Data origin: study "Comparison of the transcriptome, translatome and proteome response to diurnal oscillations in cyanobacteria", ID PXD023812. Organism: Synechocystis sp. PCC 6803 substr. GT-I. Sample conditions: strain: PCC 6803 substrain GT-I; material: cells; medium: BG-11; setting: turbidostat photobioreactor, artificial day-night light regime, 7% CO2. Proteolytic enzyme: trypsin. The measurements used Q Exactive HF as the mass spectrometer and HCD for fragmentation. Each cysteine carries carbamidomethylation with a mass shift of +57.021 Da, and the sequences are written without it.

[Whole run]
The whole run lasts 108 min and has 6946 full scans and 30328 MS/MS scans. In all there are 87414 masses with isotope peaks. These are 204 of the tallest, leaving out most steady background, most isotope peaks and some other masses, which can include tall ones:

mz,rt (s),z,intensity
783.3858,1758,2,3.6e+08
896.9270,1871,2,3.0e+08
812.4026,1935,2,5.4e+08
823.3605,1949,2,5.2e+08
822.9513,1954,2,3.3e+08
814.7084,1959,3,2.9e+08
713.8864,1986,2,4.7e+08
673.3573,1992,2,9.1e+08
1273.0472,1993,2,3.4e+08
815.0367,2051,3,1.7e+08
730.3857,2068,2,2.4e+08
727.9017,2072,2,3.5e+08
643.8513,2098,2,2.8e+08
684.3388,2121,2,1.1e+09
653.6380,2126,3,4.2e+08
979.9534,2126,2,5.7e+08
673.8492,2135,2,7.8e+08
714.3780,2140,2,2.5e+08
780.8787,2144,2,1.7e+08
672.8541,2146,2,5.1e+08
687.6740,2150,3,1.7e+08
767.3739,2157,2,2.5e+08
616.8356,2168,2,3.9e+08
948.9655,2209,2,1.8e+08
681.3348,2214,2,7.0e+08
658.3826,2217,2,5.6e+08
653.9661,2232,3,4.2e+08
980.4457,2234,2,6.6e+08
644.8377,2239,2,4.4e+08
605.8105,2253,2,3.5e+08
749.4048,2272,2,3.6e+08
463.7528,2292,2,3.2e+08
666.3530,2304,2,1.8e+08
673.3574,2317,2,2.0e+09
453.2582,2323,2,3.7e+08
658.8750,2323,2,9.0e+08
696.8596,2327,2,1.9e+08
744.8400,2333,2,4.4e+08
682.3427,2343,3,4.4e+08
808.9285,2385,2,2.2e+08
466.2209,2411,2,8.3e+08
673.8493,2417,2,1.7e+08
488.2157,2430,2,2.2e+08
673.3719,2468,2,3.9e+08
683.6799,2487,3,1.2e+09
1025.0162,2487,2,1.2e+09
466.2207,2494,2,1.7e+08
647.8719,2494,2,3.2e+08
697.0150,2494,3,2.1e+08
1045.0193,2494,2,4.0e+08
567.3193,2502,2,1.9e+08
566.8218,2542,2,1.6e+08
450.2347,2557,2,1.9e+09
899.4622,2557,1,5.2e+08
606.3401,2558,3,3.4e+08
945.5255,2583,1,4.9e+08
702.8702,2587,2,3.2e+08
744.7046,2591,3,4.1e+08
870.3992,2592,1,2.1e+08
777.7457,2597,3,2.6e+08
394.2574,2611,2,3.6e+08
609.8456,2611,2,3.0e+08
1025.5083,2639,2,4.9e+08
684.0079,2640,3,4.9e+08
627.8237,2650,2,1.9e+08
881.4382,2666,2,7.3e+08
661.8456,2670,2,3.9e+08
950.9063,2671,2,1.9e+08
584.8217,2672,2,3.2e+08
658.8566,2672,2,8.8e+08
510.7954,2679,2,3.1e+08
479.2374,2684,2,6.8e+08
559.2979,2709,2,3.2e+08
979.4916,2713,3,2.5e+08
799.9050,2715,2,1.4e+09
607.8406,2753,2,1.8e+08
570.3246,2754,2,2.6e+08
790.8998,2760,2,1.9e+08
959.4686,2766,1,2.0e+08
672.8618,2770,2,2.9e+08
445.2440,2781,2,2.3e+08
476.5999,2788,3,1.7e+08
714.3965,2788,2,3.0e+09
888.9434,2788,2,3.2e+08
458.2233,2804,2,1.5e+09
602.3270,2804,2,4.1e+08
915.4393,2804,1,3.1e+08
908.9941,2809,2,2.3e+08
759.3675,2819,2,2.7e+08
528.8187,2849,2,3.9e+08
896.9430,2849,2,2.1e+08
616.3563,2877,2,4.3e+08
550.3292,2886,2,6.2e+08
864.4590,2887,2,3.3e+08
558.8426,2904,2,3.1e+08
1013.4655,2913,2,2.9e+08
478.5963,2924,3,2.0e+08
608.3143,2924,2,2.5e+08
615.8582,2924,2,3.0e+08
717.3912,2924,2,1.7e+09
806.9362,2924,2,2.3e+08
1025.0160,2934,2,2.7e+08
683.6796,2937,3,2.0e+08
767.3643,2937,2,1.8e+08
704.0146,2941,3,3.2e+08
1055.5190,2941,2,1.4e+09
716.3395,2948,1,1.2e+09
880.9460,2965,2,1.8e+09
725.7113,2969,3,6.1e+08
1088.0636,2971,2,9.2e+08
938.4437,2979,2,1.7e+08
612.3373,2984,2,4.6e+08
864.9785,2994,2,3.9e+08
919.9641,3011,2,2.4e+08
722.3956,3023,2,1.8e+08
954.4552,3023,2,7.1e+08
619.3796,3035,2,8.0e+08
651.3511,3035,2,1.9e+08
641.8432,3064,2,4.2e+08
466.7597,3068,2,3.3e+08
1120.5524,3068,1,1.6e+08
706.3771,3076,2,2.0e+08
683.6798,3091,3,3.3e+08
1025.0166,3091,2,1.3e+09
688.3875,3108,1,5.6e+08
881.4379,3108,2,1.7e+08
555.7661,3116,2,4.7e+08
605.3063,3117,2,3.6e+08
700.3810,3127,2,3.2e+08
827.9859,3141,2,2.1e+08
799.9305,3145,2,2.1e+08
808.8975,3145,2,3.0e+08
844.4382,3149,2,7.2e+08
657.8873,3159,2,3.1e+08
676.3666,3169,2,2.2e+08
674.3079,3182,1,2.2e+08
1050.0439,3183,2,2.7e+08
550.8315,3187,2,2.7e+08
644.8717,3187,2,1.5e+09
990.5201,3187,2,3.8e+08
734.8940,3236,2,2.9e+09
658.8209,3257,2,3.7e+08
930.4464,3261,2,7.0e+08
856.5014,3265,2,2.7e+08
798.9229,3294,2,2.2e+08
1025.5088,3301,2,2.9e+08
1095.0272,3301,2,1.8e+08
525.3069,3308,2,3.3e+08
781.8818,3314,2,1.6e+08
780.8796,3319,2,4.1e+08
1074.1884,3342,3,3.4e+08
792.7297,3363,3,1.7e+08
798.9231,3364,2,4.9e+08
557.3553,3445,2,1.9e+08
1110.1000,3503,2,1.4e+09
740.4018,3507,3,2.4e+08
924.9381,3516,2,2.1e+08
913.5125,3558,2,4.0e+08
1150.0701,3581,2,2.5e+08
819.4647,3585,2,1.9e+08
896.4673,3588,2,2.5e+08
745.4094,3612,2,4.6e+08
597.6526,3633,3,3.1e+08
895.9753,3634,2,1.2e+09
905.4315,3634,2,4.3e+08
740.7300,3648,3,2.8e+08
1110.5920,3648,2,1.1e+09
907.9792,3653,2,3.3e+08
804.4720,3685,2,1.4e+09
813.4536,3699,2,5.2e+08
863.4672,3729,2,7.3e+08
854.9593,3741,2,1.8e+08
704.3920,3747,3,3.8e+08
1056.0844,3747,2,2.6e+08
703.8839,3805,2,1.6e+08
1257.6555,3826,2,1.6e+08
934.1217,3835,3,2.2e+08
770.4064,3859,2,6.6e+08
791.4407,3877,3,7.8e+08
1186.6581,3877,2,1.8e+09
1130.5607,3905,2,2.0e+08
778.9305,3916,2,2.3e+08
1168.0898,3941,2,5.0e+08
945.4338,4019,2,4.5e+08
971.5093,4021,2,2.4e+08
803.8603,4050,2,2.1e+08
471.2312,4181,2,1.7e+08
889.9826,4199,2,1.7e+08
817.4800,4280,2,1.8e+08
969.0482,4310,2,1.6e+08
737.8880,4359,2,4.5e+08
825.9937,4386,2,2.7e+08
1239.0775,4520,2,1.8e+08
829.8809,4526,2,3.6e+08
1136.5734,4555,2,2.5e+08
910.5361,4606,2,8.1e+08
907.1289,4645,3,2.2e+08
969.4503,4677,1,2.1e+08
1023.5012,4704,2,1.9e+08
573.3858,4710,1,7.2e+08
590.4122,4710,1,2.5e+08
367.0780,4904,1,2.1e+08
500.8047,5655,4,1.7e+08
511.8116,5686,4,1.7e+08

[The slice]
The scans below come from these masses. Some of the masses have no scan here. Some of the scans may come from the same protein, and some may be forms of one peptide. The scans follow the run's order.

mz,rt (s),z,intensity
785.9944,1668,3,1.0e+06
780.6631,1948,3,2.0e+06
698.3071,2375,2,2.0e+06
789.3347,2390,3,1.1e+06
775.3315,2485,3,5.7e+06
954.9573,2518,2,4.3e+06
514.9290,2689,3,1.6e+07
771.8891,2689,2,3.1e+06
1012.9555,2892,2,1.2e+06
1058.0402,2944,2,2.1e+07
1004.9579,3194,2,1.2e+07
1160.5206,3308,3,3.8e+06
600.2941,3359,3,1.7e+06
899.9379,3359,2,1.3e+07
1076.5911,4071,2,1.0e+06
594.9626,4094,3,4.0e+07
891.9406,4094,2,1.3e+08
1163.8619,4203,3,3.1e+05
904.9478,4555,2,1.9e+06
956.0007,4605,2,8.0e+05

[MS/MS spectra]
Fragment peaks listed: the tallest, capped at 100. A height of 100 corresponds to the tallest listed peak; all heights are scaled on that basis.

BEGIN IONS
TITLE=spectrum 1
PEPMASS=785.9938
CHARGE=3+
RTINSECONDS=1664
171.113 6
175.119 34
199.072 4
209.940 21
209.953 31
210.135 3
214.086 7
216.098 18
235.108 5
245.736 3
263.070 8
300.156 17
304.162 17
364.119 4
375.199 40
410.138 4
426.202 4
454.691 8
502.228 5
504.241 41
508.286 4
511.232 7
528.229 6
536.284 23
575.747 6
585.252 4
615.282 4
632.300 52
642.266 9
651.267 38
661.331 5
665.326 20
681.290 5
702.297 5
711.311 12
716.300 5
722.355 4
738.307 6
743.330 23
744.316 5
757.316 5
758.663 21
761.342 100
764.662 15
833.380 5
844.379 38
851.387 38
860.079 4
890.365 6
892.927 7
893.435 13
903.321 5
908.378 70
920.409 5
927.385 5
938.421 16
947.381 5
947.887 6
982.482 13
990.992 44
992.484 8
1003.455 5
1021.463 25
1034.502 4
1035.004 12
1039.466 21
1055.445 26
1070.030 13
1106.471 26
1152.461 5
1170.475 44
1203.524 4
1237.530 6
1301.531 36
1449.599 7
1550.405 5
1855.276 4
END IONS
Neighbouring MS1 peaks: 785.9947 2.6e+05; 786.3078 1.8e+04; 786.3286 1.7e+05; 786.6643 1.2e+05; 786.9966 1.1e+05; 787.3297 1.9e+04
Putative peptide: LGEVHEGESTM[+15.9949]DFM[+15.9949]EQEAER
Conf.: firm
What each peak is: y1 +R = 175.119; y2 +E = 304.162; y3 +A = 375.199; y4 +E = 504.241; y5 +Q = 632.300; y6 +E = 761.342; y7 +M[+15.9949] = 908.378; y7++ = 454.691; y8 +F = 1055.445; y8++ = 528.229; y9 +D = 1170.475; b2 +LG = 171.113; b3 +E = 300.156; b5 +VH = 536.284; b6 +E = 665.326; b8 +GE = 851.387; b8++ = 426.202; b9 +S = 938.421; b10 +T = 1039.466; b12 +M[+15.9949]D = 1301.531; b12++ = 651.267; y6-H2O = 743.330; y6-NH3 = 744.316; y7-CH4SO = 844.379; y7-H2O = 890.365; y9-CH4SO = 1106.471; y9-H2O = 1152.461; b8-H2O = 833.380; b9-H2O = 920.409; b10-H2O = 1021.463; b10-H2O++ = 511.232; b12-CH4SO = 1237.530; b12-H2O++ = 642.266; a5 = 508.286; p-CH4SO+++ = 764.662; internal M[+15.9949]D = 263.070; internal TM[+15.9949]D = 364.119; internal M[+15.9949]DF = 410.138

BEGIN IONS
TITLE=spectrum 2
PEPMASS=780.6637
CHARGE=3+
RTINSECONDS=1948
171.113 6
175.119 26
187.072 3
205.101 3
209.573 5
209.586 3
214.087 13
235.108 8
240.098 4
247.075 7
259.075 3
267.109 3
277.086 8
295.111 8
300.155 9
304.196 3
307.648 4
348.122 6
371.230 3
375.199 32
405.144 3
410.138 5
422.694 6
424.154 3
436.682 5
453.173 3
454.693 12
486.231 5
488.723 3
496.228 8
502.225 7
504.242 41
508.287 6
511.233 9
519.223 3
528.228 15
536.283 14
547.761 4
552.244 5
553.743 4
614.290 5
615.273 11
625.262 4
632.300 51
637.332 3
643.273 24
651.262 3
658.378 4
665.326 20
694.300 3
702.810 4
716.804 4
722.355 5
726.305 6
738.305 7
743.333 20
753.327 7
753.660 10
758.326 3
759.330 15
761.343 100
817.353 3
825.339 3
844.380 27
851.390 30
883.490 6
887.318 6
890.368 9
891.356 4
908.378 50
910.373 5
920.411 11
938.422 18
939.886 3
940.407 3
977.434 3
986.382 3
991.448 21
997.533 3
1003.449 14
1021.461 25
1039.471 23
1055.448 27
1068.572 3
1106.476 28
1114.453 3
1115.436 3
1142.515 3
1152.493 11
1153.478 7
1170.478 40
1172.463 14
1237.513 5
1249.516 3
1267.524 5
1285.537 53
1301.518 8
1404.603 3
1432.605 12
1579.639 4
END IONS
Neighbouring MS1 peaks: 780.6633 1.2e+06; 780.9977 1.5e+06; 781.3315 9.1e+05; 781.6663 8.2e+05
Against scan 1, this peptide measures about 15.99 Da lighter. Recurring here: that scan's y4, y5, y6, y7, y7++, y8, y8++ and y9. Shifted by that mass, divided by the ion's charge: that scan's b12 to 1285.537, b12++ to 643.273.
Putative peptide: LGEVHEGESTMDFM[+15.9949]EQEAER
Conf.: firm
What each peak is: y1 +R = 175.119; y3 +AE = 375.199; y4 +E = 504.242; y5 +Q = 632.300; y6 +E = 761.343; y7 +M[+15.9949] = 908.378; y7++ = 454.693; y8 +F = 1055.448; y8++ = 528.228; y9 +D = 1170.478; y10 +M = 1301.518; y10++ = 651.262; b2 +LG = 171.113; b3 +E = 300.155; b5 +VH = 536.283; b6 +E = 665.326; b8 +GE = 851.390; b9 +S = 938.422; b10 +T = 1039.471; b12 +MD = 1285.537; b12++ = 643.273; b13 +F = 1432.605; b13++ = 716.804; b14 +M[+15.9949] = 1579.639; y4-H2O = 486.231; y5-H2O = 614.290; y5-NH3 = 615.273; y5-H2O++ = 307.648; y6-H2O = 743.333; y7-CH4SO = 844.380; y7-H2O = 890.368; y7-NH3 = 891.356; y7-CH4SO++ = 422.694; y8-CH4SO = 991.448; y8-CH4SO++ = 496.228; y8-H2O++ = 519.223; y9-CH4SO = 1106.476; y10-CH4SO = 1237.513; b9-H2O = 920.411; b10-H2O = 1021.461; b10-H2O++ = 511.233; b11-H2O = 1152.493; b12-H2O = 1267.524; a5 = 508.287; a6 = 637.332; a13 = 1404.603; p-CH4SO+++ = 759.330; internal GE = 187.072; internal MD = 247.075; internal M[+15.9949]E-H2O = 259.075; internal HE = 267.109; internal M[+15.9949]E = 277.086; internal FM[+15.9949] = 295.111; internal TMD = 348.122; internal M[+15.9949]EQ = 405.144; internal DFM[+15.9949] = 410.138; internal FM[+15.9949]E = 424.154; internal HEGE = 453.173

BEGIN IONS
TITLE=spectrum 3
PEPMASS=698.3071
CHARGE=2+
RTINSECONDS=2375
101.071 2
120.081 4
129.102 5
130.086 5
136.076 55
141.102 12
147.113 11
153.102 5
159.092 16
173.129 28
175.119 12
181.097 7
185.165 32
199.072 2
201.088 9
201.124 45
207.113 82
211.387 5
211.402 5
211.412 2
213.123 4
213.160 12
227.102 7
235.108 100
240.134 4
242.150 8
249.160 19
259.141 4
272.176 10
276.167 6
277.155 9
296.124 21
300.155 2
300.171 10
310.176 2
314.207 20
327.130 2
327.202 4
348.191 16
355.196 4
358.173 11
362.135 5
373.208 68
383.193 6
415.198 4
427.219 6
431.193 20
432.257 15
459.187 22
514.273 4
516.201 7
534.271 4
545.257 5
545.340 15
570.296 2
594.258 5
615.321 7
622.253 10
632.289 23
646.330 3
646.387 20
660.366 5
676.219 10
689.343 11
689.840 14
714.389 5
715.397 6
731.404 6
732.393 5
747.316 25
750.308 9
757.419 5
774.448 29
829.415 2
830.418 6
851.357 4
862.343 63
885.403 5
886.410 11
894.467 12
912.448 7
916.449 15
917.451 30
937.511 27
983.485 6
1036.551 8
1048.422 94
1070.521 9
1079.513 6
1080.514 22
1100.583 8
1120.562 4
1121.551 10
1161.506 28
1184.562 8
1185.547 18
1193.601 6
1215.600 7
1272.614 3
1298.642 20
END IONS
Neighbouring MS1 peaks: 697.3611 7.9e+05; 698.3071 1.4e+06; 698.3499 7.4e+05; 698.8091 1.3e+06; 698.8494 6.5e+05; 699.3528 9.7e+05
Putative peptide: AYIWDDSGDPEK
Conf.: firm
What each peak is: y1 +K = 147.113; y3 +PE = 373.208; y5 +GD = 545.257; y6 +S = 632.289; y7 +D = 747.316; y8 +D = 862.343; y9 +W = 1048.422; y10 +I = 1161.506; b2 +AY = 235.108; b3 +I = 348.191; b4 +W = 534.271; b7 +DDS = 851.357; y1-H2O = 129.102; y1-NH3 = 130.086; y3-H2O = 355.196; y9-NH3++ = 516.201; a2 = 207.113; internal PE = 227.102; internal YI-CO = 249.160; internal IW-CO = 272.176; internal YI = 277.155; internal IW = 300.171; internal IWD = 415.198; Imm-Y = 136.076; Imm-W = 159.092

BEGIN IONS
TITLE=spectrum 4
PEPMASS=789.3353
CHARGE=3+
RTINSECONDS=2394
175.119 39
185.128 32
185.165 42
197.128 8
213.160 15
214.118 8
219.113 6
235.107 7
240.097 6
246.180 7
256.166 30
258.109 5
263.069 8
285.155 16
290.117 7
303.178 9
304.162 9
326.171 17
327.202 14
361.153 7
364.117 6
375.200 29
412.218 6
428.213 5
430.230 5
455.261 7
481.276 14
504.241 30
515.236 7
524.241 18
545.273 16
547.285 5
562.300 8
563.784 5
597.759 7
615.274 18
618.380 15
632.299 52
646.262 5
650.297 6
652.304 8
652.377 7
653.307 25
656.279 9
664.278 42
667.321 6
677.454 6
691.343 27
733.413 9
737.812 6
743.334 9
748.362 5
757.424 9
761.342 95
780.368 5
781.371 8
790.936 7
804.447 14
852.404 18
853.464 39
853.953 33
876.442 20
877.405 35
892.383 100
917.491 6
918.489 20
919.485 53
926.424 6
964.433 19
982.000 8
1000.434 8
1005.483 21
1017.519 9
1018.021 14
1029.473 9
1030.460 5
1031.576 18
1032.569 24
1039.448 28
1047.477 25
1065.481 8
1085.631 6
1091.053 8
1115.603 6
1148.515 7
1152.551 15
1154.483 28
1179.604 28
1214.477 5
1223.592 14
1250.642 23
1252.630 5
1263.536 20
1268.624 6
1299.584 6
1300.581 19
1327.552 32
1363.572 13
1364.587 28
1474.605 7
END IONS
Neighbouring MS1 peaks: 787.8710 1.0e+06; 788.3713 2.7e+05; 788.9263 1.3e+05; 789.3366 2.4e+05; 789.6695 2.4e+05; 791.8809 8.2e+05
Compared with scan 1, this peptide measures about 10.02 Da heavier. Recurring here: that scan's y1, y2, y3, y4, y5 and y6.
Putative peptide: [+26.0157]-LGEVHEGESTM[+15.9949]DFMEQEAER
Conf.: fair
What each peak is: y1 +R = 175.119; y2 +E = 304.162; y3 +A = 375.200; y4 +E = 504.241; y5 +Q = 632.299; y6 +E = 761.342; y7 +M = 892.383; y8 +F = 1039.448; y9 +D = 1154.483; b2 +[+26.0157]-LG = 197.128; b3 +E = 326.171; b5 +VH = 562.300; b6 +E = 691.343; b7 +G = 748.362; b8 +E = 877.405; b9 +S = 964.433; b10 +T = 1065.481; b12 +M[+15.9949]D = 1327.552; b12++ = 664.278; b13 +F = 1474.605; b13++ = 737.812; y5-NH3 = 615.274; y6-H2O = 743.334; b10-H2O = 1047.477; b10-H2O++ = 524.241; b11-CH4SO = 1148.515; b11-H2O++ = 597.759; internal EQ-H2O = 240.097; internal EQ = 258.109; internal M[+15.9949]D = 263.069; internal TM[+15.9949]D = 364.117

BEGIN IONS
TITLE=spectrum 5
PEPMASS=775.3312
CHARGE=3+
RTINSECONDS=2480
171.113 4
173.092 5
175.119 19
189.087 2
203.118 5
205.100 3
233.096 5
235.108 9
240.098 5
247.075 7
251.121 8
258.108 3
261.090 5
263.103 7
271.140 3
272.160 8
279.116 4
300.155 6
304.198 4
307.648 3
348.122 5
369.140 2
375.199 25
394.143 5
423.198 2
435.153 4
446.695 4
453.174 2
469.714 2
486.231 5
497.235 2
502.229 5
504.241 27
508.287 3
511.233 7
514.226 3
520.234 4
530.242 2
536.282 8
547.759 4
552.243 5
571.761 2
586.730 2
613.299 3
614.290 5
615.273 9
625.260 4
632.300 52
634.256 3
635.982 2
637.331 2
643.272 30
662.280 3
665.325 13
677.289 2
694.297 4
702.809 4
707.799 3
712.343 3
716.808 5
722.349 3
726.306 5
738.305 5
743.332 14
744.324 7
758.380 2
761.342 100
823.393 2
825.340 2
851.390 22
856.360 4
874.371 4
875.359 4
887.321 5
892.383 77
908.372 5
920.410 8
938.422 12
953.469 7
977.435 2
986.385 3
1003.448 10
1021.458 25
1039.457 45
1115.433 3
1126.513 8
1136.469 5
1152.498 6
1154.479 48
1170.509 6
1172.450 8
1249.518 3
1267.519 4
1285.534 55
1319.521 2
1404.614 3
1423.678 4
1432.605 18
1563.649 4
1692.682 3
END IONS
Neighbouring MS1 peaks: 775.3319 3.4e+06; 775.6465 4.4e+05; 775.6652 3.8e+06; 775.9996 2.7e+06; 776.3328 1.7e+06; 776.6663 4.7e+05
Compared with scan 2, the neutral mass is about 16.00 Da lighter. The peaks in common include that scan's b12++, b13, b13++, y1, y3, y4, y5 and y6. Shifted by that mass, divided by the ion's charge: scan 2's b14 to 1563.649, y7 to 892.383, y7++ to 446.695, y9 to 1154.479.
Putative peptide: LGEVHEGESTMDFMEQEAER
Conf.: firm
What each peak is: y1 +R = 175.119; y3 +AE = 375.199; y4 +E = 504.241; y5 +Q = 632.300; y6 +E = 761.342; y7 +M = 892.383; y7++ = 446.695; y9 +DF = 1154.479; b2 +LG = 171.113; b3 +E = 300.155; b5 +VH = 536.282; b6 +E = 665.325; b7 +G = 722.349; b8 +E = 851.390; b9 +S = 938.422; b9++ = 469.714; b10++ +T = 520.234; b11 +M = 1170.509; b12 +D = 1285.534; b12++ = 643.272; b13 +F = 1432.605; b13++ = 716.808; b14 +M = 1563.649; b15 +E = 1692.682; y4-H2O = 486.231; y5-H2O = 614.290; y5-NH3 = 615.273; y5-H2O++ = 307.648; y6-H2O = 743.332; y7-H2O = 874.371; y7-NH3 = 875.359; y9-H2O = 1136.469; b9-H2O = 920.410; b10-H2O = 1021.458; b10-H2O++ = 511.233; b11-H2O = 1152.498; b12-H2O = 1267.519; b13-H2O++ = 707.799; a3 = 272.160; a5 = 508.287; a6 = 637.331; a8 = 823.393; a13 = 1404.614; internal ST = 189.087; internal TM-CO = 205.100; internal TM = 233.096; internal DF-CO = 235.108; internal EQ-H2O = 240.098; internal MD = 247.075; internal FM-CO = 251.121; internal EQ = 258.108; internal ME = 261.090; internal DF = 263.103; internal FM = 279.116; internal TMD = 348.122; internal MDF = 394.143; internal GEVH = 423.198; internal STMD = 435.153; internal HEGE = 453.174

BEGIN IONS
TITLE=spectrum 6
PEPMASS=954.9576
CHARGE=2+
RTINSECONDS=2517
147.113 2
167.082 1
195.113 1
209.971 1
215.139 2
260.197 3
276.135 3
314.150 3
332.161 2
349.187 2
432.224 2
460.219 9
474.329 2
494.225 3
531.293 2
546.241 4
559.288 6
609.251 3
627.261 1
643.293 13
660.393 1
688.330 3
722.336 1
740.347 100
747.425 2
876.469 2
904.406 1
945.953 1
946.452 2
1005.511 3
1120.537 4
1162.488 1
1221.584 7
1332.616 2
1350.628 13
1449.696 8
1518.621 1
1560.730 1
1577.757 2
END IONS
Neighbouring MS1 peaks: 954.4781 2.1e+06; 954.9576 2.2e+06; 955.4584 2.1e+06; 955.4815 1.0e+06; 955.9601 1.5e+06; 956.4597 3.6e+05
Putative peptide: PSFQVETDEESGETIIK
Conf.: firm
What each peak is: y1 +K = 147.113; y2 +I = 260.197; y4 +TI = 474.329; y6 +GE = 660.393; y7 +S = 747.425; y8 +E = 876.469; y9 +E = 1005.511; y10 +D = 1120.537; y11 +T = 1221.584; y12 +E = 1350.628; y13 +V = 1449.696; y14 +Q = 1577.757; b3 +PSF = 332.161; b4 +Q = 460.219; b5 +V = 559.288; b6 +E = 688.330; b8 +TD = 904.406; b10 +EE = 1162.488; y12-H2O = 1332.616; y14-NH3 = 1560.730; b2-H2O = 167.082; b3-H2O = 314.150; b14-H2O = 1518.621; a4 = 432.224; a5 = 531.293; p-H2O++ = 945.953; p-NH3++ = 946.452

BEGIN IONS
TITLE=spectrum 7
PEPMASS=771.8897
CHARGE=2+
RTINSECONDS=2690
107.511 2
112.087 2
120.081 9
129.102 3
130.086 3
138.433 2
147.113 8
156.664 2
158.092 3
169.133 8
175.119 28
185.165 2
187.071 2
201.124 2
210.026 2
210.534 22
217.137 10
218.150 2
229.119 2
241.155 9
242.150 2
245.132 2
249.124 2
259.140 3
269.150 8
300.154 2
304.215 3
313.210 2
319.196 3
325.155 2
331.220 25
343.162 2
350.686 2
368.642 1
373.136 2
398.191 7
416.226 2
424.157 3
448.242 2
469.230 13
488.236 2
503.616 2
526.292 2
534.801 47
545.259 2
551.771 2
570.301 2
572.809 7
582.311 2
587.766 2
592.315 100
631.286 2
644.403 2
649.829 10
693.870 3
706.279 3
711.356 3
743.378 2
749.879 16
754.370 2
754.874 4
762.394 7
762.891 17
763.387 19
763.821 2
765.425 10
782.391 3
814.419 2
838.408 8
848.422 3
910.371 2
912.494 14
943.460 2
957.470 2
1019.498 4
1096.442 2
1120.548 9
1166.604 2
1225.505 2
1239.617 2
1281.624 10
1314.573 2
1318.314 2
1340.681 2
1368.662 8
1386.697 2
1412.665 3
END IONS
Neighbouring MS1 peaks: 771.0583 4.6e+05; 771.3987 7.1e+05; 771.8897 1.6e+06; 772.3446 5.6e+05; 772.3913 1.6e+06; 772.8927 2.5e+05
Putative peptide: IMDDRFGALTFTR
Conf.: firm
What each peak is: y1 +R = 175.119; y7 = 765.425; y8 +F = 912.494; y9++ +R = 534.801; y10++ +D = 592.315; y11++ +D = 649.829; b2 +IM = 245.132; b5 +DDR = 631.286; b9 = 1019.498; b10 +T = 1120.548; b12 +FT = 1368.662; y1-NH3 = 158.092; y2-NH3 = 259.140; y8-NH3++ = 448.242; y9-NH3++ = 526.292; y10-NH3 = 1166.604; y11-NH3 = 1281.624; y12-NH3 = 1412.665; b10-H2O++ = 551.771; a2 = 217.137; p-H2O++ = 762.891; internal GAL = 242.150; internal TF = 249.124; Imm-R-NH3 = 112.087; Imm-F = 120.081; p-H2O++ 13C = 763.387

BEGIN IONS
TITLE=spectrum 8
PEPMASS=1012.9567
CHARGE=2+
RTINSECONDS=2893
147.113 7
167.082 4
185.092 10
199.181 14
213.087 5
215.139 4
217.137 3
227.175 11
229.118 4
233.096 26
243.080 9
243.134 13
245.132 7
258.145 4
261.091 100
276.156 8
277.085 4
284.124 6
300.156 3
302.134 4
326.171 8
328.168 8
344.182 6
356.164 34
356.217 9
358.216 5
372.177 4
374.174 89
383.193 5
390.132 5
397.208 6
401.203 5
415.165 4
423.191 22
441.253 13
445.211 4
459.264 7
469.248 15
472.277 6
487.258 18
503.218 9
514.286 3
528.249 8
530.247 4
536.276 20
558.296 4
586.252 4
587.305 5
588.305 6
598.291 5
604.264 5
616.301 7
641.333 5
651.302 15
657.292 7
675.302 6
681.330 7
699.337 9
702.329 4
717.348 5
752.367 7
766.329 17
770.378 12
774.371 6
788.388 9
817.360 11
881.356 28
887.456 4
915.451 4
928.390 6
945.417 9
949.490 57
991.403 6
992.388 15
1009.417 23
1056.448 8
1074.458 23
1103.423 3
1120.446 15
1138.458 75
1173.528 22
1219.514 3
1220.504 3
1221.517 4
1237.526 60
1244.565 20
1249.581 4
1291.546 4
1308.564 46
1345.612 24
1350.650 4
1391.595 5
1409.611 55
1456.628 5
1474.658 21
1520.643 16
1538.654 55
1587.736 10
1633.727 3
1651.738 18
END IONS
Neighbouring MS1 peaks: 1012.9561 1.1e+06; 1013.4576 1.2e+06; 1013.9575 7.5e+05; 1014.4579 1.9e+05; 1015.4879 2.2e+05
Putative peptide: EMLIETAVEQDDDLM[+15.9949]EK
Conf.: firm
What each peak is: y1 +K = 147.113; y2 +E = 276.156; y3 +M[+15.9949] = 423.191; y4 +L = 536.276; y5 +D = 651.302; y6 +D = 766.329; y7 +D = 881.356; y8 +Q = 1009.417; y9 +E = 1138.458; y10 +V = 1237.526; y11 +A = 1308.564; y12 +T = 1409.611; y13 +E = 1538.654; y14 +I = 1651.738; b2 +EM = 261.091; b3 +L = 374.174; b4 +I = 487.258; b5 +E = 616.301; b6 +T = 717.348; b7 +A = 788.388; b8 +V = 887.456; y2-H2O = 258.145; y4-CH4SO = 472.277; y5-CH4SO = 587.305; y6-CH4SO = 702.329; y8-CH4SO = 945.417; y8-H2O = 991.403; y8-NH3 = 992.388; y9-CH4SO = 1074.458; y9-H2O = 1120.446; y10-CH4SO = 1173.528; y10-H2O = 1219.514; y10-NH3 = 1220.504; y11-CH4SO = 1244.565; y11-NH3 = 1291.546; y12-CH4SO = 1345.612; y12-H2O = 1391.595; y13-CH4SO = 1474.658; y13-H2O = 1520.643; y14-CH4SO = 1587.736; y14-H2O = 1633.727; y14-H2O++ = 817.360; b2-H2O = 243.080; b3-H2O = 356.164; b4-H2O = 469.248; b5-H2O = 598.291; b6-H2O = 699.337; b7-H2O = 770.378; a2 = 233.096; a4 = 459.264; a5 = 588.305; internal LI-CO = 199.181; internal IE-CO = 215.139; internal ML-CO = 217.137; internal LI = 227.175; internal VE = 229.118; internal IE = 243.134; internal ML = 245.132; internal M[+15.9949]E = 277.085; internal ETA-H2O = 284.124; internal AVE = 300.156; internal ETA = 302.134; internal IET-H2O = 326.171; internal IET = 344.182; internal LIE = 356.217; internal MLI = 358.216; internal ETAV = 401.203; y10-NH3 13C = 1221.517

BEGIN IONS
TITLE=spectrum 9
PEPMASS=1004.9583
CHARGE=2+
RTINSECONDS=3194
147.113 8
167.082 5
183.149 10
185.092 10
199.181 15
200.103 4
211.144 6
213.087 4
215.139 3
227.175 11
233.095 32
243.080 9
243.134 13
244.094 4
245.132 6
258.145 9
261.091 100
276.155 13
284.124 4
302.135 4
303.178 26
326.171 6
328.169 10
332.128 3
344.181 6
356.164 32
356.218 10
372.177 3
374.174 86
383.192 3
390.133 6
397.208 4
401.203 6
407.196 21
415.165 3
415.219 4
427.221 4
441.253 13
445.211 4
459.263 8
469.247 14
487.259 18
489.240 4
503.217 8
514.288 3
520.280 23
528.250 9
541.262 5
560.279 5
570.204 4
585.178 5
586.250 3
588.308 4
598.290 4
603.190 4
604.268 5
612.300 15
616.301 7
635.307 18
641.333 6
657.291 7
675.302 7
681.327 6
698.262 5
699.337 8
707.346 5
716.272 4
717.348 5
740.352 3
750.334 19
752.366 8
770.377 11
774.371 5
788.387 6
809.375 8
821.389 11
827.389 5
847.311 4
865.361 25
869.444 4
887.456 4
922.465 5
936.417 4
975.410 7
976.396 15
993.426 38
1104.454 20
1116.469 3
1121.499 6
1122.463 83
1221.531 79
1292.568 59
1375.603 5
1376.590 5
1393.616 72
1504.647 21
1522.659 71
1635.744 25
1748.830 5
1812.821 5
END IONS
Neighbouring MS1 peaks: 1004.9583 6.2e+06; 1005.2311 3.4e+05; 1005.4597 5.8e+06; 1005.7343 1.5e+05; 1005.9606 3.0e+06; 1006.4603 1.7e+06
Against scan 8, this peptide measures about 16.00 Da lighter. Shared peaks include scan 8's b3, b4, b5, b6, b7, b8, y1 and y2. Shifted by that mass: that scan's y3 to 407.196, y4 to 520.280, y5 to 635.307, y6 to 750.334, y7 to 865.361.
Putative peptide: EMLIETAVEQDDDLMEK
Conf.: firm
What each peak is: y1 +K = 147.113; y2 +E = 276.155; y3 +M = 407.196; y4 +L = 520.280; y5 +D = 635.307; y6 +D = 750.334; y7 +D = 865.361; y8 +Q = 993.426; y9 +E = 1122.463; y10 +V = 1221.531; y11 +A = 1292.568; y12 +T = 1393.616; y13 +E = 1522.659; y14 +I = 1635.744; y15 +L = 1748.830; b2 +EM = 261.091; b3 +L = 374.174; b4 +I = 487.259; b5 +E = 616.301; b6 +T = 717.348; b7 +A = 788.387; b8 +V = 887.456; y2-H2O = 258.145; y8-H2O = 975.410; y8-NH3 = 976.396; y9-H2O = 1104.454; y12-H2O = 1375.603; y12-NH3 = 1376.590; y13-H2O = 1504.647; y14-H2O++ = 809.375; b2-H2O = 243.080; b3-H2O = 356.164; b4-H2O = 469.247; b5-H2O = 598.290; b6-H2O = 699.337; b7-H2O = 770.377; b8-H2O = 869.444; a2 = 233.095; a4 = 459.263; a5 = 588.308; internal LI-CO = 199.181; internal IE-CO = 215.139; internal LI = 227.175; internal IE = 243.134; internal QD = 244.094; internal ML = 245.132; internal ETA-H2O = 284.124; internal ETA = 302.135; internal IET-H2O = 326.171; internal IET = 344.181; internal LIE = 356.218; internal ETAV = 401.203; internal IETA = 415.219

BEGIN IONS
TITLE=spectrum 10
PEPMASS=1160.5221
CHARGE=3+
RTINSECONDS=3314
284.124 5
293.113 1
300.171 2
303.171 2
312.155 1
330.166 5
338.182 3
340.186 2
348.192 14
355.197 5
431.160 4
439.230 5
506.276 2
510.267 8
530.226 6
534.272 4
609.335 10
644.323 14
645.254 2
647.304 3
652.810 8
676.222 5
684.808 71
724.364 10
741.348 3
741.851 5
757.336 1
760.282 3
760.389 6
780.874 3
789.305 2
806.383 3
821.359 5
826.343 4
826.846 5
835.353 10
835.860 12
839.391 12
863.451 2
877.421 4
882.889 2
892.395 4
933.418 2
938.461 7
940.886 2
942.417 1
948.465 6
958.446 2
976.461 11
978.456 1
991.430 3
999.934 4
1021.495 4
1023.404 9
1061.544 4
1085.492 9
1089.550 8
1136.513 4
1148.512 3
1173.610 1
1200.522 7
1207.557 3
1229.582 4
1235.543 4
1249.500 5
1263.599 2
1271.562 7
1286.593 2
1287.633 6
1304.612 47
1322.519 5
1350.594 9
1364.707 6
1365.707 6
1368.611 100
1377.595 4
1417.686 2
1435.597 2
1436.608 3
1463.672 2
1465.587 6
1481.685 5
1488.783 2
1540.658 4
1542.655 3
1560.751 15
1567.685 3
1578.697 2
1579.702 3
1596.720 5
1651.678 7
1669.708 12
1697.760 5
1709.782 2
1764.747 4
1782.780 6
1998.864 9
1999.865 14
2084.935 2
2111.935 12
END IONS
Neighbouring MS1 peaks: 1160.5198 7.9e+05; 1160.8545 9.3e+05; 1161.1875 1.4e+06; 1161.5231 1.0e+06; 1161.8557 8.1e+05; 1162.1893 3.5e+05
Putative peptide: AYIWDDSGDPEKYEITDIPADM[+15.9949]VDDVATYR
Conf.: firm
What each peak is: y2 +YR = 338.182; y3 +T = 439.230; y4 +A = 510.267; y5 +V = 609.335; y6 +D = 724.364; y7 +D = 839.391; y8 +V = 938.461; y9 +M[+15.9949] = 1085.492; y10 +D = 1200.522; y11 +A = 1271.562; y12 +P = 1368.611; y12++ = 684.808; y13 +I = 1481.685; y13++ = 741.348; y14 +D = 1596.720; y15 +T = 1697.760; y22++ = 1286.593; b3 +AYI = 348.192; b4 +W = 534.272; b9 = 1023.404; b11 +PE = 1249.500; b12 +K = 1377.595; b13 +Y = 1540.658; b14 +E = 1669.708; b14++ = 835.353; b15 +I = 1782.780; b16++ +T = 942.417; b17 +D = 1998.864; b17++ = 999.934; b18 +I = 2111.935; y9-CH4SO = 1021.495; y11-CH4SO = 1207.557; y12-CH4SO = 1304.612; y12-H2O = 1350.594; y12-CH4SO++ = 652.810; y13-CH4SO = 1417.686; y13-H2O = 1463.672; y14-H2O = 1578.697; y14-NH3 = 1579.702; y18-H2O = 2084.935; b14-H2O = 1651.678; b14-H2O++ = 826.343; b14-NH3++ = 826.846; b15-H2O++ = 882.889; b16-H2O++ = 933.418; a4 = 506.276; internal PAD = 284.124; internal YE = 293.113; internal IW = 300.171; internal ITD-H2O = 312.155; internal ITD = 330.166; internal PEK = 355.197; internal PADM[+15.9949] = 431.160; internal IWDD = 530.226; internal PADM[+15.9949]VD = 645.254; internal PEKYE = 647.304; internal PEKYEI = 760.389; y13++ 13C = 741.851; b14++ 13C = 835.860; b17 13C = 1999.865

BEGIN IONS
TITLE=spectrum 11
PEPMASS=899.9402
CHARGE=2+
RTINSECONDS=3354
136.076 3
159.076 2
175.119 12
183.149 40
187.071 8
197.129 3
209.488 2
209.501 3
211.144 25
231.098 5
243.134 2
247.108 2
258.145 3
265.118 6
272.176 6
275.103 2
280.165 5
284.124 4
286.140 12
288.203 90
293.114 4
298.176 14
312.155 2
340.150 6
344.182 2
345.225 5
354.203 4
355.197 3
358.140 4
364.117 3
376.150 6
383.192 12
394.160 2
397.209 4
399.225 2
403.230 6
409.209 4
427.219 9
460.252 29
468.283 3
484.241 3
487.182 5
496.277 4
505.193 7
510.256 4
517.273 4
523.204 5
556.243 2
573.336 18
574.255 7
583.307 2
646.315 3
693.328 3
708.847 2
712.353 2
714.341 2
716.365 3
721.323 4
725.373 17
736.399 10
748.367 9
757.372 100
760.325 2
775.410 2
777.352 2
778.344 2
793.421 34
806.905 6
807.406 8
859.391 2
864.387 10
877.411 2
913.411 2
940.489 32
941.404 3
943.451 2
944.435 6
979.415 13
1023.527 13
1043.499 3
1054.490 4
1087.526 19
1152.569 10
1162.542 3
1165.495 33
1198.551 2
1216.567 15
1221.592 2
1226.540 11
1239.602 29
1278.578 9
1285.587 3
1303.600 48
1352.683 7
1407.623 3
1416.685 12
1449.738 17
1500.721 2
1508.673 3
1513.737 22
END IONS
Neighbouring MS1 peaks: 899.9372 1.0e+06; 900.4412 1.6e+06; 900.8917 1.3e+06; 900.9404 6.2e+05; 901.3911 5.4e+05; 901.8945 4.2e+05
Putative peptide: ADVPLSEM[+15.9949]FGYIGDLR
Conf.: firm
What each peak is: y1 +R = 175.119; y2 +L = 288.203; y3 +D = 403.230; y4 +G = 460.252; y5 +I = 573.336; y6 +Y = 736.399; y7 +G = 793.421; y8 +F = 940.489; y9 +M[+15.9949] = 1087.526; y10 +E = 1216.567; y11 +S = 1303.600; y12 +L = 1416.685; y12++ = 708.847; y13 +P = 1513.737; y13++ = 757.372; y14++ +V = 806.905; b2 +AD = 187.071; b3 +V = 286.140; b4 +P = 383.192; b5 +L = 496.277; b6 +S = 583.307; b7 +E = 712.353; b8 +M[+15.9949] = 859.391; b11 +FGY = 1226.540; y7-H2O = 775.410; y9-CH4SO = 1023.527; y10-CH4SO = 1152.569; y10-H2O = 1198.551; y11-CH4SO = 1239.602; y11-H2O = 1285.587; y12-CH4SO = 1352.683; y13-CH4SO = 1449.738; y13-CH4SO++ = 725.373; y13-H2O++ = 748.367; b11-CH4SO = 1162.542; a2 = 159.076; a3 = 258.145; a4 = 355.197; a5 = 468.283; internal PL-CO = 183.149; internal VP = 197.129; internal PL = 211.144; internal PLS-H2O = 280.165; internal PLS = 298.176; internal DVP = 312.155; internal SEM[+15.9949] = 364.117; internal IGDL = 399.225; internal PLSE = 427.219; internal PLSEM[+15.9949] = 574.255; internal PLSEM[+15.9949]F = 721.323; Imm-Y = 136.076; y14++ 13C = 807.406
Likely co-fragmented peptide: EYTEIWDSMEGDLGR, charge 2, m/z 900.89; its peaks: b2 = 293.114; y3 = 345.225; b3 = 394.160; y5 = 517.273; b4 = 523.204; y6 = 646.315; y7 = 777.352; y8 = 864.387; y9 = 979.415; y10 = 1165.495; y11 = 1278.578; y12 = 1407.623; y13 = 1508.673

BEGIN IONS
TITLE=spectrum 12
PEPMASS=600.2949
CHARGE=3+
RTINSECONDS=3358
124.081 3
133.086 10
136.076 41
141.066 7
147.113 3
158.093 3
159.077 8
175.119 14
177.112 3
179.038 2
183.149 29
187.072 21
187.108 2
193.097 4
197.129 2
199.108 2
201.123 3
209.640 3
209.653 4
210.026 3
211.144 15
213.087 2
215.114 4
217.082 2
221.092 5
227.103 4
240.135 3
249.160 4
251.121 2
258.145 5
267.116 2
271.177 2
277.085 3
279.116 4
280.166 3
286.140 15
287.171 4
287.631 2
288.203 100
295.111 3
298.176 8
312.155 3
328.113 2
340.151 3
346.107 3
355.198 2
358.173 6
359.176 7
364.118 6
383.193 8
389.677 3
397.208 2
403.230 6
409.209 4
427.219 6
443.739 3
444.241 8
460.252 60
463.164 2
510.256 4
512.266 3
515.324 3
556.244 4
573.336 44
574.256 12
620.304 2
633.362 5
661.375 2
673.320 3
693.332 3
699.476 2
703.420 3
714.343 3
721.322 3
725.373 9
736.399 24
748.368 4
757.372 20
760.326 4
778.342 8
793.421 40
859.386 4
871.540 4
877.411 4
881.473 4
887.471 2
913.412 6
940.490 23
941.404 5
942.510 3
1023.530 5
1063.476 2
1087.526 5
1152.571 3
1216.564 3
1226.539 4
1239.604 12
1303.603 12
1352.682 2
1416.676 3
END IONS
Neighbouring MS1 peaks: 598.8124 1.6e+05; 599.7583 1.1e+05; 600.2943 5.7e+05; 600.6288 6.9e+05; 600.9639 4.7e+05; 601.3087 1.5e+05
The same neutral mass as scan 11, in a different charge state and at about the same time. Shared peaks include that scan's y6, y7, y8, y9, y10, y11, y12 and y13++.
Putative peptide: ADVPLSEM[+15.9949]FGYIGDLR
Conf.: firm
What each peak is: y1 +R = 175.119; y2 +L = 288.203; y3 +D = 403.230; y4 +G = 460.252; y5 +I = 573.336; y5++ = 287.171; y6 +Y = 736.399; y7 +G = 793.421; y8 +F = 940.490; y9 +M[+15.9949] = 1087.526; y10 +E = 1216.564; y11 +S = 1303.603; y12 +L = 1416.676; y13++ +P = 757.372; b2 +AD = 187.072; b3 +V = 286.140; b4 +P = 383.193; b8 = 859.386; b10 +FG = 1063.476; b11 +Y = 1226.539; y1-NH3 = 158.093; y2-NH3 = 271.177; y9-CH4SO = 1023.530; y10-CH4SO = 1152.571; y11-CH4SO = 1239.604; y12-CH4SO = 1352.682; y13-CH4SO++ = 725.373; y13-H2O++ = 748.368; a2 = 159.077; a3 = 258.145; a4 = 355.198; internal PL-CO = 183.149; internal GY-CO = 193.097; internal VP = 197.129; internal LS = 201.123; internal PL = 211.144; internal SE = 217.082; internal GY = 221.092; internal M[+15.9949]F-CO = 267.116; internal EM[+15.9949] = 277.085; internal PLS-H2O = 280.166; internal M[+15.9949]F = 295.111; internal PLS = 298.176; internal DVP = 312.155; internal SEM[+15.9949]-H2O = 346.107; internal SEM[+15.9949] = 364.118; internal PLSE = 427.219; internal PLSEM[+15.9949] = 574.256; internal PLSEM[+15.9949]F = 721.322; Imm-Y = 136.076

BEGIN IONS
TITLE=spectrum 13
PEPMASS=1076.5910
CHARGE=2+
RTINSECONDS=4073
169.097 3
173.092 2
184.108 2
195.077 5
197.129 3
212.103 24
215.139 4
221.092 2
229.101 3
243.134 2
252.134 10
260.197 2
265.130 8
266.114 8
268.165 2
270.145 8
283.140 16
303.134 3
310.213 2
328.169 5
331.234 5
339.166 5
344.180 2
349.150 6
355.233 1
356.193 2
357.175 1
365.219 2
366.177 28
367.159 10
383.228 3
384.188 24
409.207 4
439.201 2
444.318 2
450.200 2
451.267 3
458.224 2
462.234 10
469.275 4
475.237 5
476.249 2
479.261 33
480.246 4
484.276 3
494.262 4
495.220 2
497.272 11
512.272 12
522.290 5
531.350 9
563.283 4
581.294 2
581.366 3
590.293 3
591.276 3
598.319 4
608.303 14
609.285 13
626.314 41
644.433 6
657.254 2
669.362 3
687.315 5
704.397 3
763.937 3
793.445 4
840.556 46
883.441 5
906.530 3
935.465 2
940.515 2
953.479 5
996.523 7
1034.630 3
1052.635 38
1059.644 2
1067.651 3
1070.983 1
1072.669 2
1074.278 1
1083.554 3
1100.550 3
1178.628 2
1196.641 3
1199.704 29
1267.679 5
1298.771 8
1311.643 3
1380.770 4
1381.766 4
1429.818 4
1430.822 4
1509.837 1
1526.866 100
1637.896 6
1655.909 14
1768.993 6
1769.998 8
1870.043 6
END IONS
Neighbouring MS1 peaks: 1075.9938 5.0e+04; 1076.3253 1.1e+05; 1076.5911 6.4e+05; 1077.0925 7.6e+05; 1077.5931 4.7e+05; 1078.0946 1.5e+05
Putative peptide: NPATLEPMVFPDPVISIAIK
Conf.: firm
What each peak is: y2 +IK = 260.197; y3 +A = 331.234; y4 +I = 444.318; y5 +S = 531.350; y6 +I = 644.433; y8 +PV = 840.556; y10 +PD = 1052.635; y11 +F = 1199.704; y12 +V = 1298.771; y13 +M = 1429.818; y14 +P = 1526.866; y14++ = 763.937; y15 +E = 1655.909; y16 +L = 1768.993; y17 +T = 1870.043; b2 +NP = 212.103; b3 +A = 283.140; b4 +T = 384.188; b5 +L = 497.272; b6 +E = 626.314; b9 +PMV = 953.479; b10 +F = 1100.550; y10-H2O = 1034.630; y14-NH3 = 1509.837; y15-H2O = 1637.896; b2-NH3 = 195.077; b3-H2O = 265.130; b3-NH3 = 266.114; b4-H2O = 366.177; b4-NH3 = 367.159; b5-H2O = 479.261; b5-NH3 = 480.246; b6-H2O = 608.303; b6-NH3 = 609.285; b9-H2O = 935.465; a2 = 184.108; a4 = 356.193; a5 = 469.275; a6 = 598.319; internal PA = 169.097; internal AT = 173.092; internal PV = 197.129; internal TL = 215.139; internal PM = 229.101; internal LE = 243.134; internal PAT-H2O = 252.134; internal PAT = 270.145; internal PVI = 310.213; internal PMV = 328.169; internal TLE = 344.180; internal PATL = 383.228; internal PDPV = 409.207; internal PMVF = 475.237; internal PATLE = 512.272; internal PDPVI = 522.290; internal PVISIA = 581.366; internal PMVFPD = 687.315; y13 13C = 1430.822; y16 13C = 1769.998

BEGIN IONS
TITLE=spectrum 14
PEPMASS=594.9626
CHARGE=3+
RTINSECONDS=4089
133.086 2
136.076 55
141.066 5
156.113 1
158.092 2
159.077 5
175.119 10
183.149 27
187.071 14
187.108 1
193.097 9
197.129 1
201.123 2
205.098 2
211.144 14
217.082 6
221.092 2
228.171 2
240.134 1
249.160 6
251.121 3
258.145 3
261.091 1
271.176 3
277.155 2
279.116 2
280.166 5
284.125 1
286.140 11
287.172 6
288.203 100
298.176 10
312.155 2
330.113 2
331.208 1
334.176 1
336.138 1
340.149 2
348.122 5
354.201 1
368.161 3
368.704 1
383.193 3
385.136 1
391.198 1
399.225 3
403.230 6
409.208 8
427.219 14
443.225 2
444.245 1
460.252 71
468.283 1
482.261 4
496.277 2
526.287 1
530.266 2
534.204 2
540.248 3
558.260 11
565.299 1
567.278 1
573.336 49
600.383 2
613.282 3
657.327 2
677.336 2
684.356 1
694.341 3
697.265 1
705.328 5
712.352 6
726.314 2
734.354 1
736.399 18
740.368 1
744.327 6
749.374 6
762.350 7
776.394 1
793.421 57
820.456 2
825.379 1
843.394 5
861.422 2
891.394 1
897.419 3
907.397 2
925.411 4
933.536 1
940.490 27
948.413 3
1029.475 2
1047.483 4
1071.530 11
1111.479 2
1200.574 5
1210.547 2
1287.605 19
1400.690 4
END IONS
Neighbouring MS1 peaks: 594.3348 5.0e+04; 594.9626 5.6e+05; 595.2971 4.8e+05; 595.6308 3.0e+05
Compared with scan 12, this peptide measures about 16.00 Da lighter. Recurring here: scan 12's y2, y3, y4, y5, y5++, y6, y7 and y8. Moved by the same mass: scan 12's b8 to 843.394, b10 to 1047.483, b11 to 1210.547, y9 to 1071.530, y10 to 1200.574.
Putative peptide: ADVPLSEMFGYIGDLR
Conf.: firm
What each peak is: y1 +R = 175.119; y2 +L = 288.203; y3 +D = 403.230; y4 +G = 460.252; y5 +I = 573.336; y5++ = 287.172; y6 +Y = 736.399; y6++ = 368.704; y7 +G = 793.421; y8 +F = 940.490; y9 +M = 1071.530; y10 +E = 1200.574; y11 +S = 1287.605; y12 +L = 1400.690; y13++ +P = 749.374; b2 +AD = 187.071; b3 +V = 286.140; b4 +P = 383.193; b5 +L = 496.277; b7 +SE = 712.352; b8 +M = 843.394; b10 +FG = 1047.483; b11 +Y = 1210.547; y1-NH3 = 158.092; y2-NH3 = 271.176; y4-NH3 = 443.225; y7-NH3 = 776.394; y13-H2O++ = 740.368; b6-H2O = 565.299; b7-H2O = 694.341; b8-H2O = 825.379; b10-H2O = 1029.475; a2 = 159.077; a3 = 258.145; a5 = 468.283; a7 = 684.356; internal PL-CO = 183.149; internal GY-CO = 193.097; internal VP = 197.129; internal LS = 201.123; internal FG = 205.098; internal PL = 211.144; internal SE = 217.082; internal GY = 221.092; internal YI-CO = 249.160; internal MF-CO = 251.121; internal EM = 261.091; internal YI = 277.155; internal MF = 279.116; internal PLS-H2O = 280.166; internal PLS = 298.176; internal DVP = 312.155; internal SEM-H2O = 330.113; internal GYI = 334.176; internal MFG = 336.138; internal SEM = 348.122; internal FGY = 368.161; internal GYIG = 391.198; internal IGDL = 399.225; internal PLSE = 427.219; internal PLSEM = 558.260; internal PLSEMF = 705.328; Imm-Y = 136.076

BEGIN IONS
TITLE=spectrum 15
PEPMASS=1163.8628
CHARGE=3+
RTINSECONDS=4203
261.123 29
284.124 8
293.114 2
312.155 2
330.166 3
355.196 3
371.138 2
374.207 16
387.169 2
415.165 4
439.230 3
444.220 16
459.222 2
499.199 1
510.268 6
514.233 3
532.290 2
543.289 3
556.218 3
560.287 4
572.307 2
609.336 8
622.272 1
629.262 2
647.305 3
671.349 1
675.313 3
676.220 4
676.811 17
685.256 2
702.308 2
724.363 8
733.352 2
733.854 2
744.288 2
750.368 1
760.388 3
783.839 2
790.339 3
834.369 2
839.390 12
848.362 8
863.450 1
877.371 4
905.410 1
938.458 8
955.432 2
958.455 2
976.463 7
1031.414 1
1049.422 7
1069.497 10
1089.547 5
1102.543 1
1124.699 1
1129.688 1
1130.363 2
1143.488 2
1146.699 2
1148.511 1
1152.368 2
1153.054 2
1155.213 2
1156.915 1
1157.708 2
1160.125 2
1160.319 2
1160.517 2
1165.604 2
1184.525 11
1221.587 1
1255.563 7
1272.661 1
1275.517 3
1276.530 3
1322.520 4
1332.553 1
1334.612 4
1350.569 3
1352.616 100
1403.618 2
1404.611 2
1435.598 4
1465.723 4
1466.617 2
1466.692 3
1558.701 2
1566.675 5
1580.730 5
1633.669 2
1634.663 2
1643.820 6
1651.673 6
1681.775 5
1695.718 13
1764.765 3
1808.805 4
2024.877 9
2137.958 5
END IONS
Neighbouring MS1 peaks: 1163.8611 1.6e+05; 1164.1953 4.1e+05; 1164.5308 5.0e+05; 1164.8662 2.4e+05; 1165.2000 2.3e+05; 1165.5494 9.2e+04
Compared with scan 10, the neutral mass is about 10.02 Da heavier. The peaks in common include scan 10's y3, y4, y5, y6, y7 and y8.
Putative peptide: [+26.0157]-AYIWDDSGDPEKYEITDIPADMVDDVATYR
Conf.: good
What each peak is: y3 +TYR = 439.230; y4 +A = 510.268; y5 +V = 609.336; y6 +D = 724.363; y7 +D = 839.390; y8 +V = 938.458; y9 +M = 1069.497; y10 +D = 1184.525; y11 +A = 1255.563; y12 +P = 1352.616; y12++ = 676.811; y13++ +I = 733.352; y14 +D = 1580.730; y15 +T = 1681.775; y27++ = 1558.701; b2 +[+26.0157]-AY = 261.123; b3 +I = 374.207; b4 +W = 560.287; b5 +D = 675.313; b6 +D = 790.339; b7 +S = 877.371; b9 +GD = 1049.422; b11 +PE = 1275.517; b12 +K = 1403.618; b12++ = 702.308; b13 +Y = 1566.675; b13++ = 783.839; b14 +E = 1695.718; b14++ = 848.362; b15 +I = 1808.805; b16++ +T = 955.432; b17 +D = 2024.877; b18 +I = 2137.958; y12-H2O = 1334.612; b9-H2O = 1031.414; a4 = 532.290; internal PAD = 284.124; internal YE = 293.114; internal ITD-H2O = 312.155; internal ITD = 330.166; internal PEK = 355.196; internal PADM = 415.165; internal PADMV = 514.233; internal PADMVD = 629.262; internal PEKYE = 647.305; internal PEKYEI = 760.388; y13++ 13C = 733.854; b11 13C = 1276.530; b12 13C = 1404.611

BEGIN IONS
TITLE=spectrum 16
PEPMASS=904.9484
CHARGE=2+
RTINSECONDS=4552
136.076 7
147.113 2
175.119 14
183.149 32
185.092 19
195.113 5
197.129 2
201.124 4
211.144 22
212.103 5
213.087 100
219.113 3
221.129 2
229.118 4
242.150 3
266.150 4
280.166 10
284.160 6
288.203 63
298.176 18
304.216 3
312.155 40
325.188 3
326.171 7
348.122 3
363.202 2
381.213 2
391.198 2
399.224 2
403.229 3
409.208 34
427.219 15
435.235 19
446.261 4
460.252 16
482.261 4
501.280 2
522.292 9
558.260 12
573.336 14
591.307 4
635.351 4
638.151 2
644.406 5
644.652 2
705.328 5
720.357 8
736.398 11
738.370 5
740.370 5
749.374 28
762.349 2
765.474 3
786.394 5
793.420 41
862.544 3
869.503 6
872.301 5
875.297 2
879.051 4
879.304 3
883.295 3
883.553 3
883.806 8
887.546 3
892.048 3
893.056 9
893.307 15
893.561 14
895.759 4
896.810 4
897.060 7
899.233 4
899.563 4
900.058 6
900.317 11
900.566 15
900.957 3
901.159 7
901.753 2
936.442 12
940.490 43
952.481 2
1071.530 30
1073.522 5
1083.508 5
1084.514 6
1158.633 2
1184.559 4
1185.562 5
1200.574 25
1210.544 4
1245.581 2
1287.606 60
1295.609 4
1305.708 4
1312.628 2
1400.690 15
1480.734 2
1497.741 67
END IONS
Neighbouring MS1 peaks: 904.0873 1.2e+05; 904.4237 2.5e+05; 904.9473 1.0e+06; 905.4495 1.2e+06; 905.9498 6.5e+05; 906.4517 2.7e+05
Against scan 14, the neutral mass is about 26.02 Da heavier. Shared peaks include scan 14's y6, y7, y8, y9, y10, y11, y12 and y13++. Moved by the same mass: scan 14's b2 to 213.087, b3 to 312.155, b4 to 409.208, b5 to 522.292, b7 to 738.370.
Putative peptide: [+26.0157]-ADVPLSEMFGYIGDLR
Conf.: good
What each peak is: y1 +R = 175.119; y2 +L = 288.203; y3 +D = 403.229; y4 +G = 460.252; y5 +I = 573.336; y6 +Y = 736.398; y7 +G = 793.420; y8 +F = 940.490; y9 +M = 1071.530; y10 +E = 1200.574; y11 +S = 1287.606; y12 +L = 1400.690; y13 +P = 1497.741; y13++ = 749.374; b2 +[+26.0157]-AD = 213.087; b3 +V = 312.155; b4 +P = 409.208; b5 +L = 522.292; b7 +SE = 738.370; y13-H2O++ = 740.370; b4-H2O = 391.198; b7-H2O = 720.357; a2 = 185.092; a3 = 284.160; a4 = 381.213; internal PL-CO = 183.149; internal VP = 197.129; internal LS = 201.124; internal PL = 211.144; internal DL = 229.118; internal PLS-H2O = 280.166; internal PLS = 298.176; internal SEM = 348.122; internal IGDL = 399.224; internal PLSE = 427.219; internal PLSEM = 558.260; internal PLSEMF = 705.328; Imm-Y = 136.076

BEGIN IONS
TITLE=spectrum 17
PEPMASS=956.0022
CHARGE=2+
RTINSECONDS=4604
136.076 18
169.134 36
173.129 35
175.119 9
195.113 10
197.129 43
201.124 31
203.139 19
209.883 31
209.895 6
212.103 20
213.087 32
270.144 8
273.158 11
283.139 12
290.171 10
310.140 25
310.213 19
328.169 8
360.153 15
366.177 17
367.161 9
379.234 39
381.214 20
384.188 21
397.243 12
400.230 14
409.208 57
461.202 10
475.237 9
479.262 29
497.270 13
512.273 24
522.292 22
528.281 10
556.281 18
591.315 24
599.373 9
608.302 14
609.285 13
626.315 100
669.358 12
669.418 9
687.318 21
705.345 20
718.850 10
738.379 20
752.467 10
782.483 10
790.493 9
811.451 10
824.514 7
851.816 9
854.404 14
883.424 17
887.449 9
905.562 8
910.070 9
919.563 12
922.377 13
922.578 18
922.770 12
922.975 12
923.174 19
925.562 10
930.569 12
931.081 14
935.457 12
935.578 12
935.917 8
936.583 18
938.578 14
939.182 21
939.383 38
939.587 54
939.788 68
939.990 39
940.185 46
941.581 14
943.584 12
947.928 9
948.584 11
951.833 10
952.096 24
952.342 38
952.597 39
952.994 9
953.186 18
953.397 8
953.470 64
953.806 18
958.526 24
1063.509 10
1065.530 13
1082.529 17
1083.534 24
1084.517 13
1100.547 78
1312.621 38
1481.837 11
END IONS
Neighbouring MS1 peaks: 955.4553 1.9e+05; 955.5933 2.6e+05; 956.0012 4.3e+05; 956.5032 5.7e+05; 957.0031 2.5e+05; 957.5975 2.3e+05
Compared with scan 13, this peptide measures about 241.18 Da lighter. Recurring here: scan 13's b2, b3, b4, b5, b6, b9 and b10. Shifted by that mass: scan 13's y4 to 203.139 (y2 here), y5 to 290.171 (y3 here), y8 to 599.373 (y6 here), y10 to 811.451 (y8 here), y11 to 958.526 (y9 here).
Putative peptide: NPATLEPMVFPDPVISIA
Conf.: firm
What each peak is: y2 +IA = 203.139; y3 +S = 290.171; y6 +PVI = 599.373; y8 +PD = 811.451; y9 +F = 958.526; b2 +NP = 212.103; b3 +A = 283.139; b4 +T = 384.188; b5 +L = 497.270; b6 +E = 626.315; b8 +PM = 854.404; b9 +V = 953.470; b10 +F = 1100.547; b12 +PD = 1312.621; b4-H2O = 366.177; b4-NH3 = 367.161; b5-H2O = 479.262; b6-H2O = 608.302; b6-NH3 = 609.285; b7-H2O = 705.345; b9-H2O = 935.457; b10-H2O = 1082.529; b10-NH3 = 1083.534; internal PAT = 270.144; internal PDP = 310.140; internal PVI = 310.213; internal PMV = 328.169; internal FPD = 360.153; internal PVIS = 397.243; internal PDPV = 409.208; internal PMVF = 475.237; internal PATLE = 512.273; internal PDPVI = 522.292; internal PMVFPD = 687.318

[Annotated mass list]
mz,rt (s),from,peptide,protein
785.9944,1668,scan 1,LGEVHEGESTM[+15.9949]DFM[+15.9949]EQEAER,fusA
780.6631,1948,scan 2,LGEVHEGESTMDFM[+15.9949]EQEAER,fusA
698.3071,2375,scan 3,AYIWDDSGDPEK,fusA
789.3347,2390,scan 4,[+26.0157]-LGEVHEGESTM[+15.9949]DFMEQEAER (uncertain),"fusA, if the peptide is right"
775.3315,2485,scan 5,LGEVHEGESTMDFMEQEAER,fusA
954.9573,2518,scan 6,PSFQVETDEESGETIIK,fusA
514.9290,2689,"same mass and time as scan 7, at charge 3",IMDDRFGALTFTR,fusA
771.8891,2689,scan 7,IMDDRFGALTFTR,fusA
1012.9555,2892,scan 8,EMLIETAVEQDDDLM[+15.9949]EK,fusA
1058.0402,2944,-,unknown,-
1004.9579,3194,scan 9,EMLIETAVEQDDDLMEK,fusA
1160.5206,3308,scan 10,AYIWDDSGDPEKYEITDIPADM[+15.9949]VDDVATYR,fusA
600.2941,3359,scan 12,ADVPLSEM[+15.9949]FGYIGDLR,fusA
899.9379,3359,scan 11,ADVPLSEM[+15.9949]FGYIGDLR,fusA
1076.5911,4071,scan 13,NPATLEPMVFPDPVISIAIK,fusA
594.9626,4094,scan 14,ADVPLSEMFGYIGDLR,fusA
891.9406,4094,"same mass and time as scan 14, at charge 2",ADVPLSEMFGYIGDLR,fusA
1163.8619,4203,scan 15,[+26.0157]-AYIWDDSGDPEKYEITDIPADMVDDVATYR,fusA
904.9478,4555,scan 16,[+26.0157]-ADVPLSEMFGYIGDLR,fusA
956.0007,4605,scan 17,NPATLEPMVFPDPVISIA,fusA

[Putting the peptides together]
- Scans 1, 2, 3, 5, 6, 7, 8, 9, 10, 11, 12, 13, 14, 15, 16 and 17: 9 peptides of Elongation factor G 1 (fusA, P28371). These scans cover residues 38-57, 181-227, 315-327, 392-411, 433-449 and 642-657 of its 695 residues. Scan 4 may belong here too.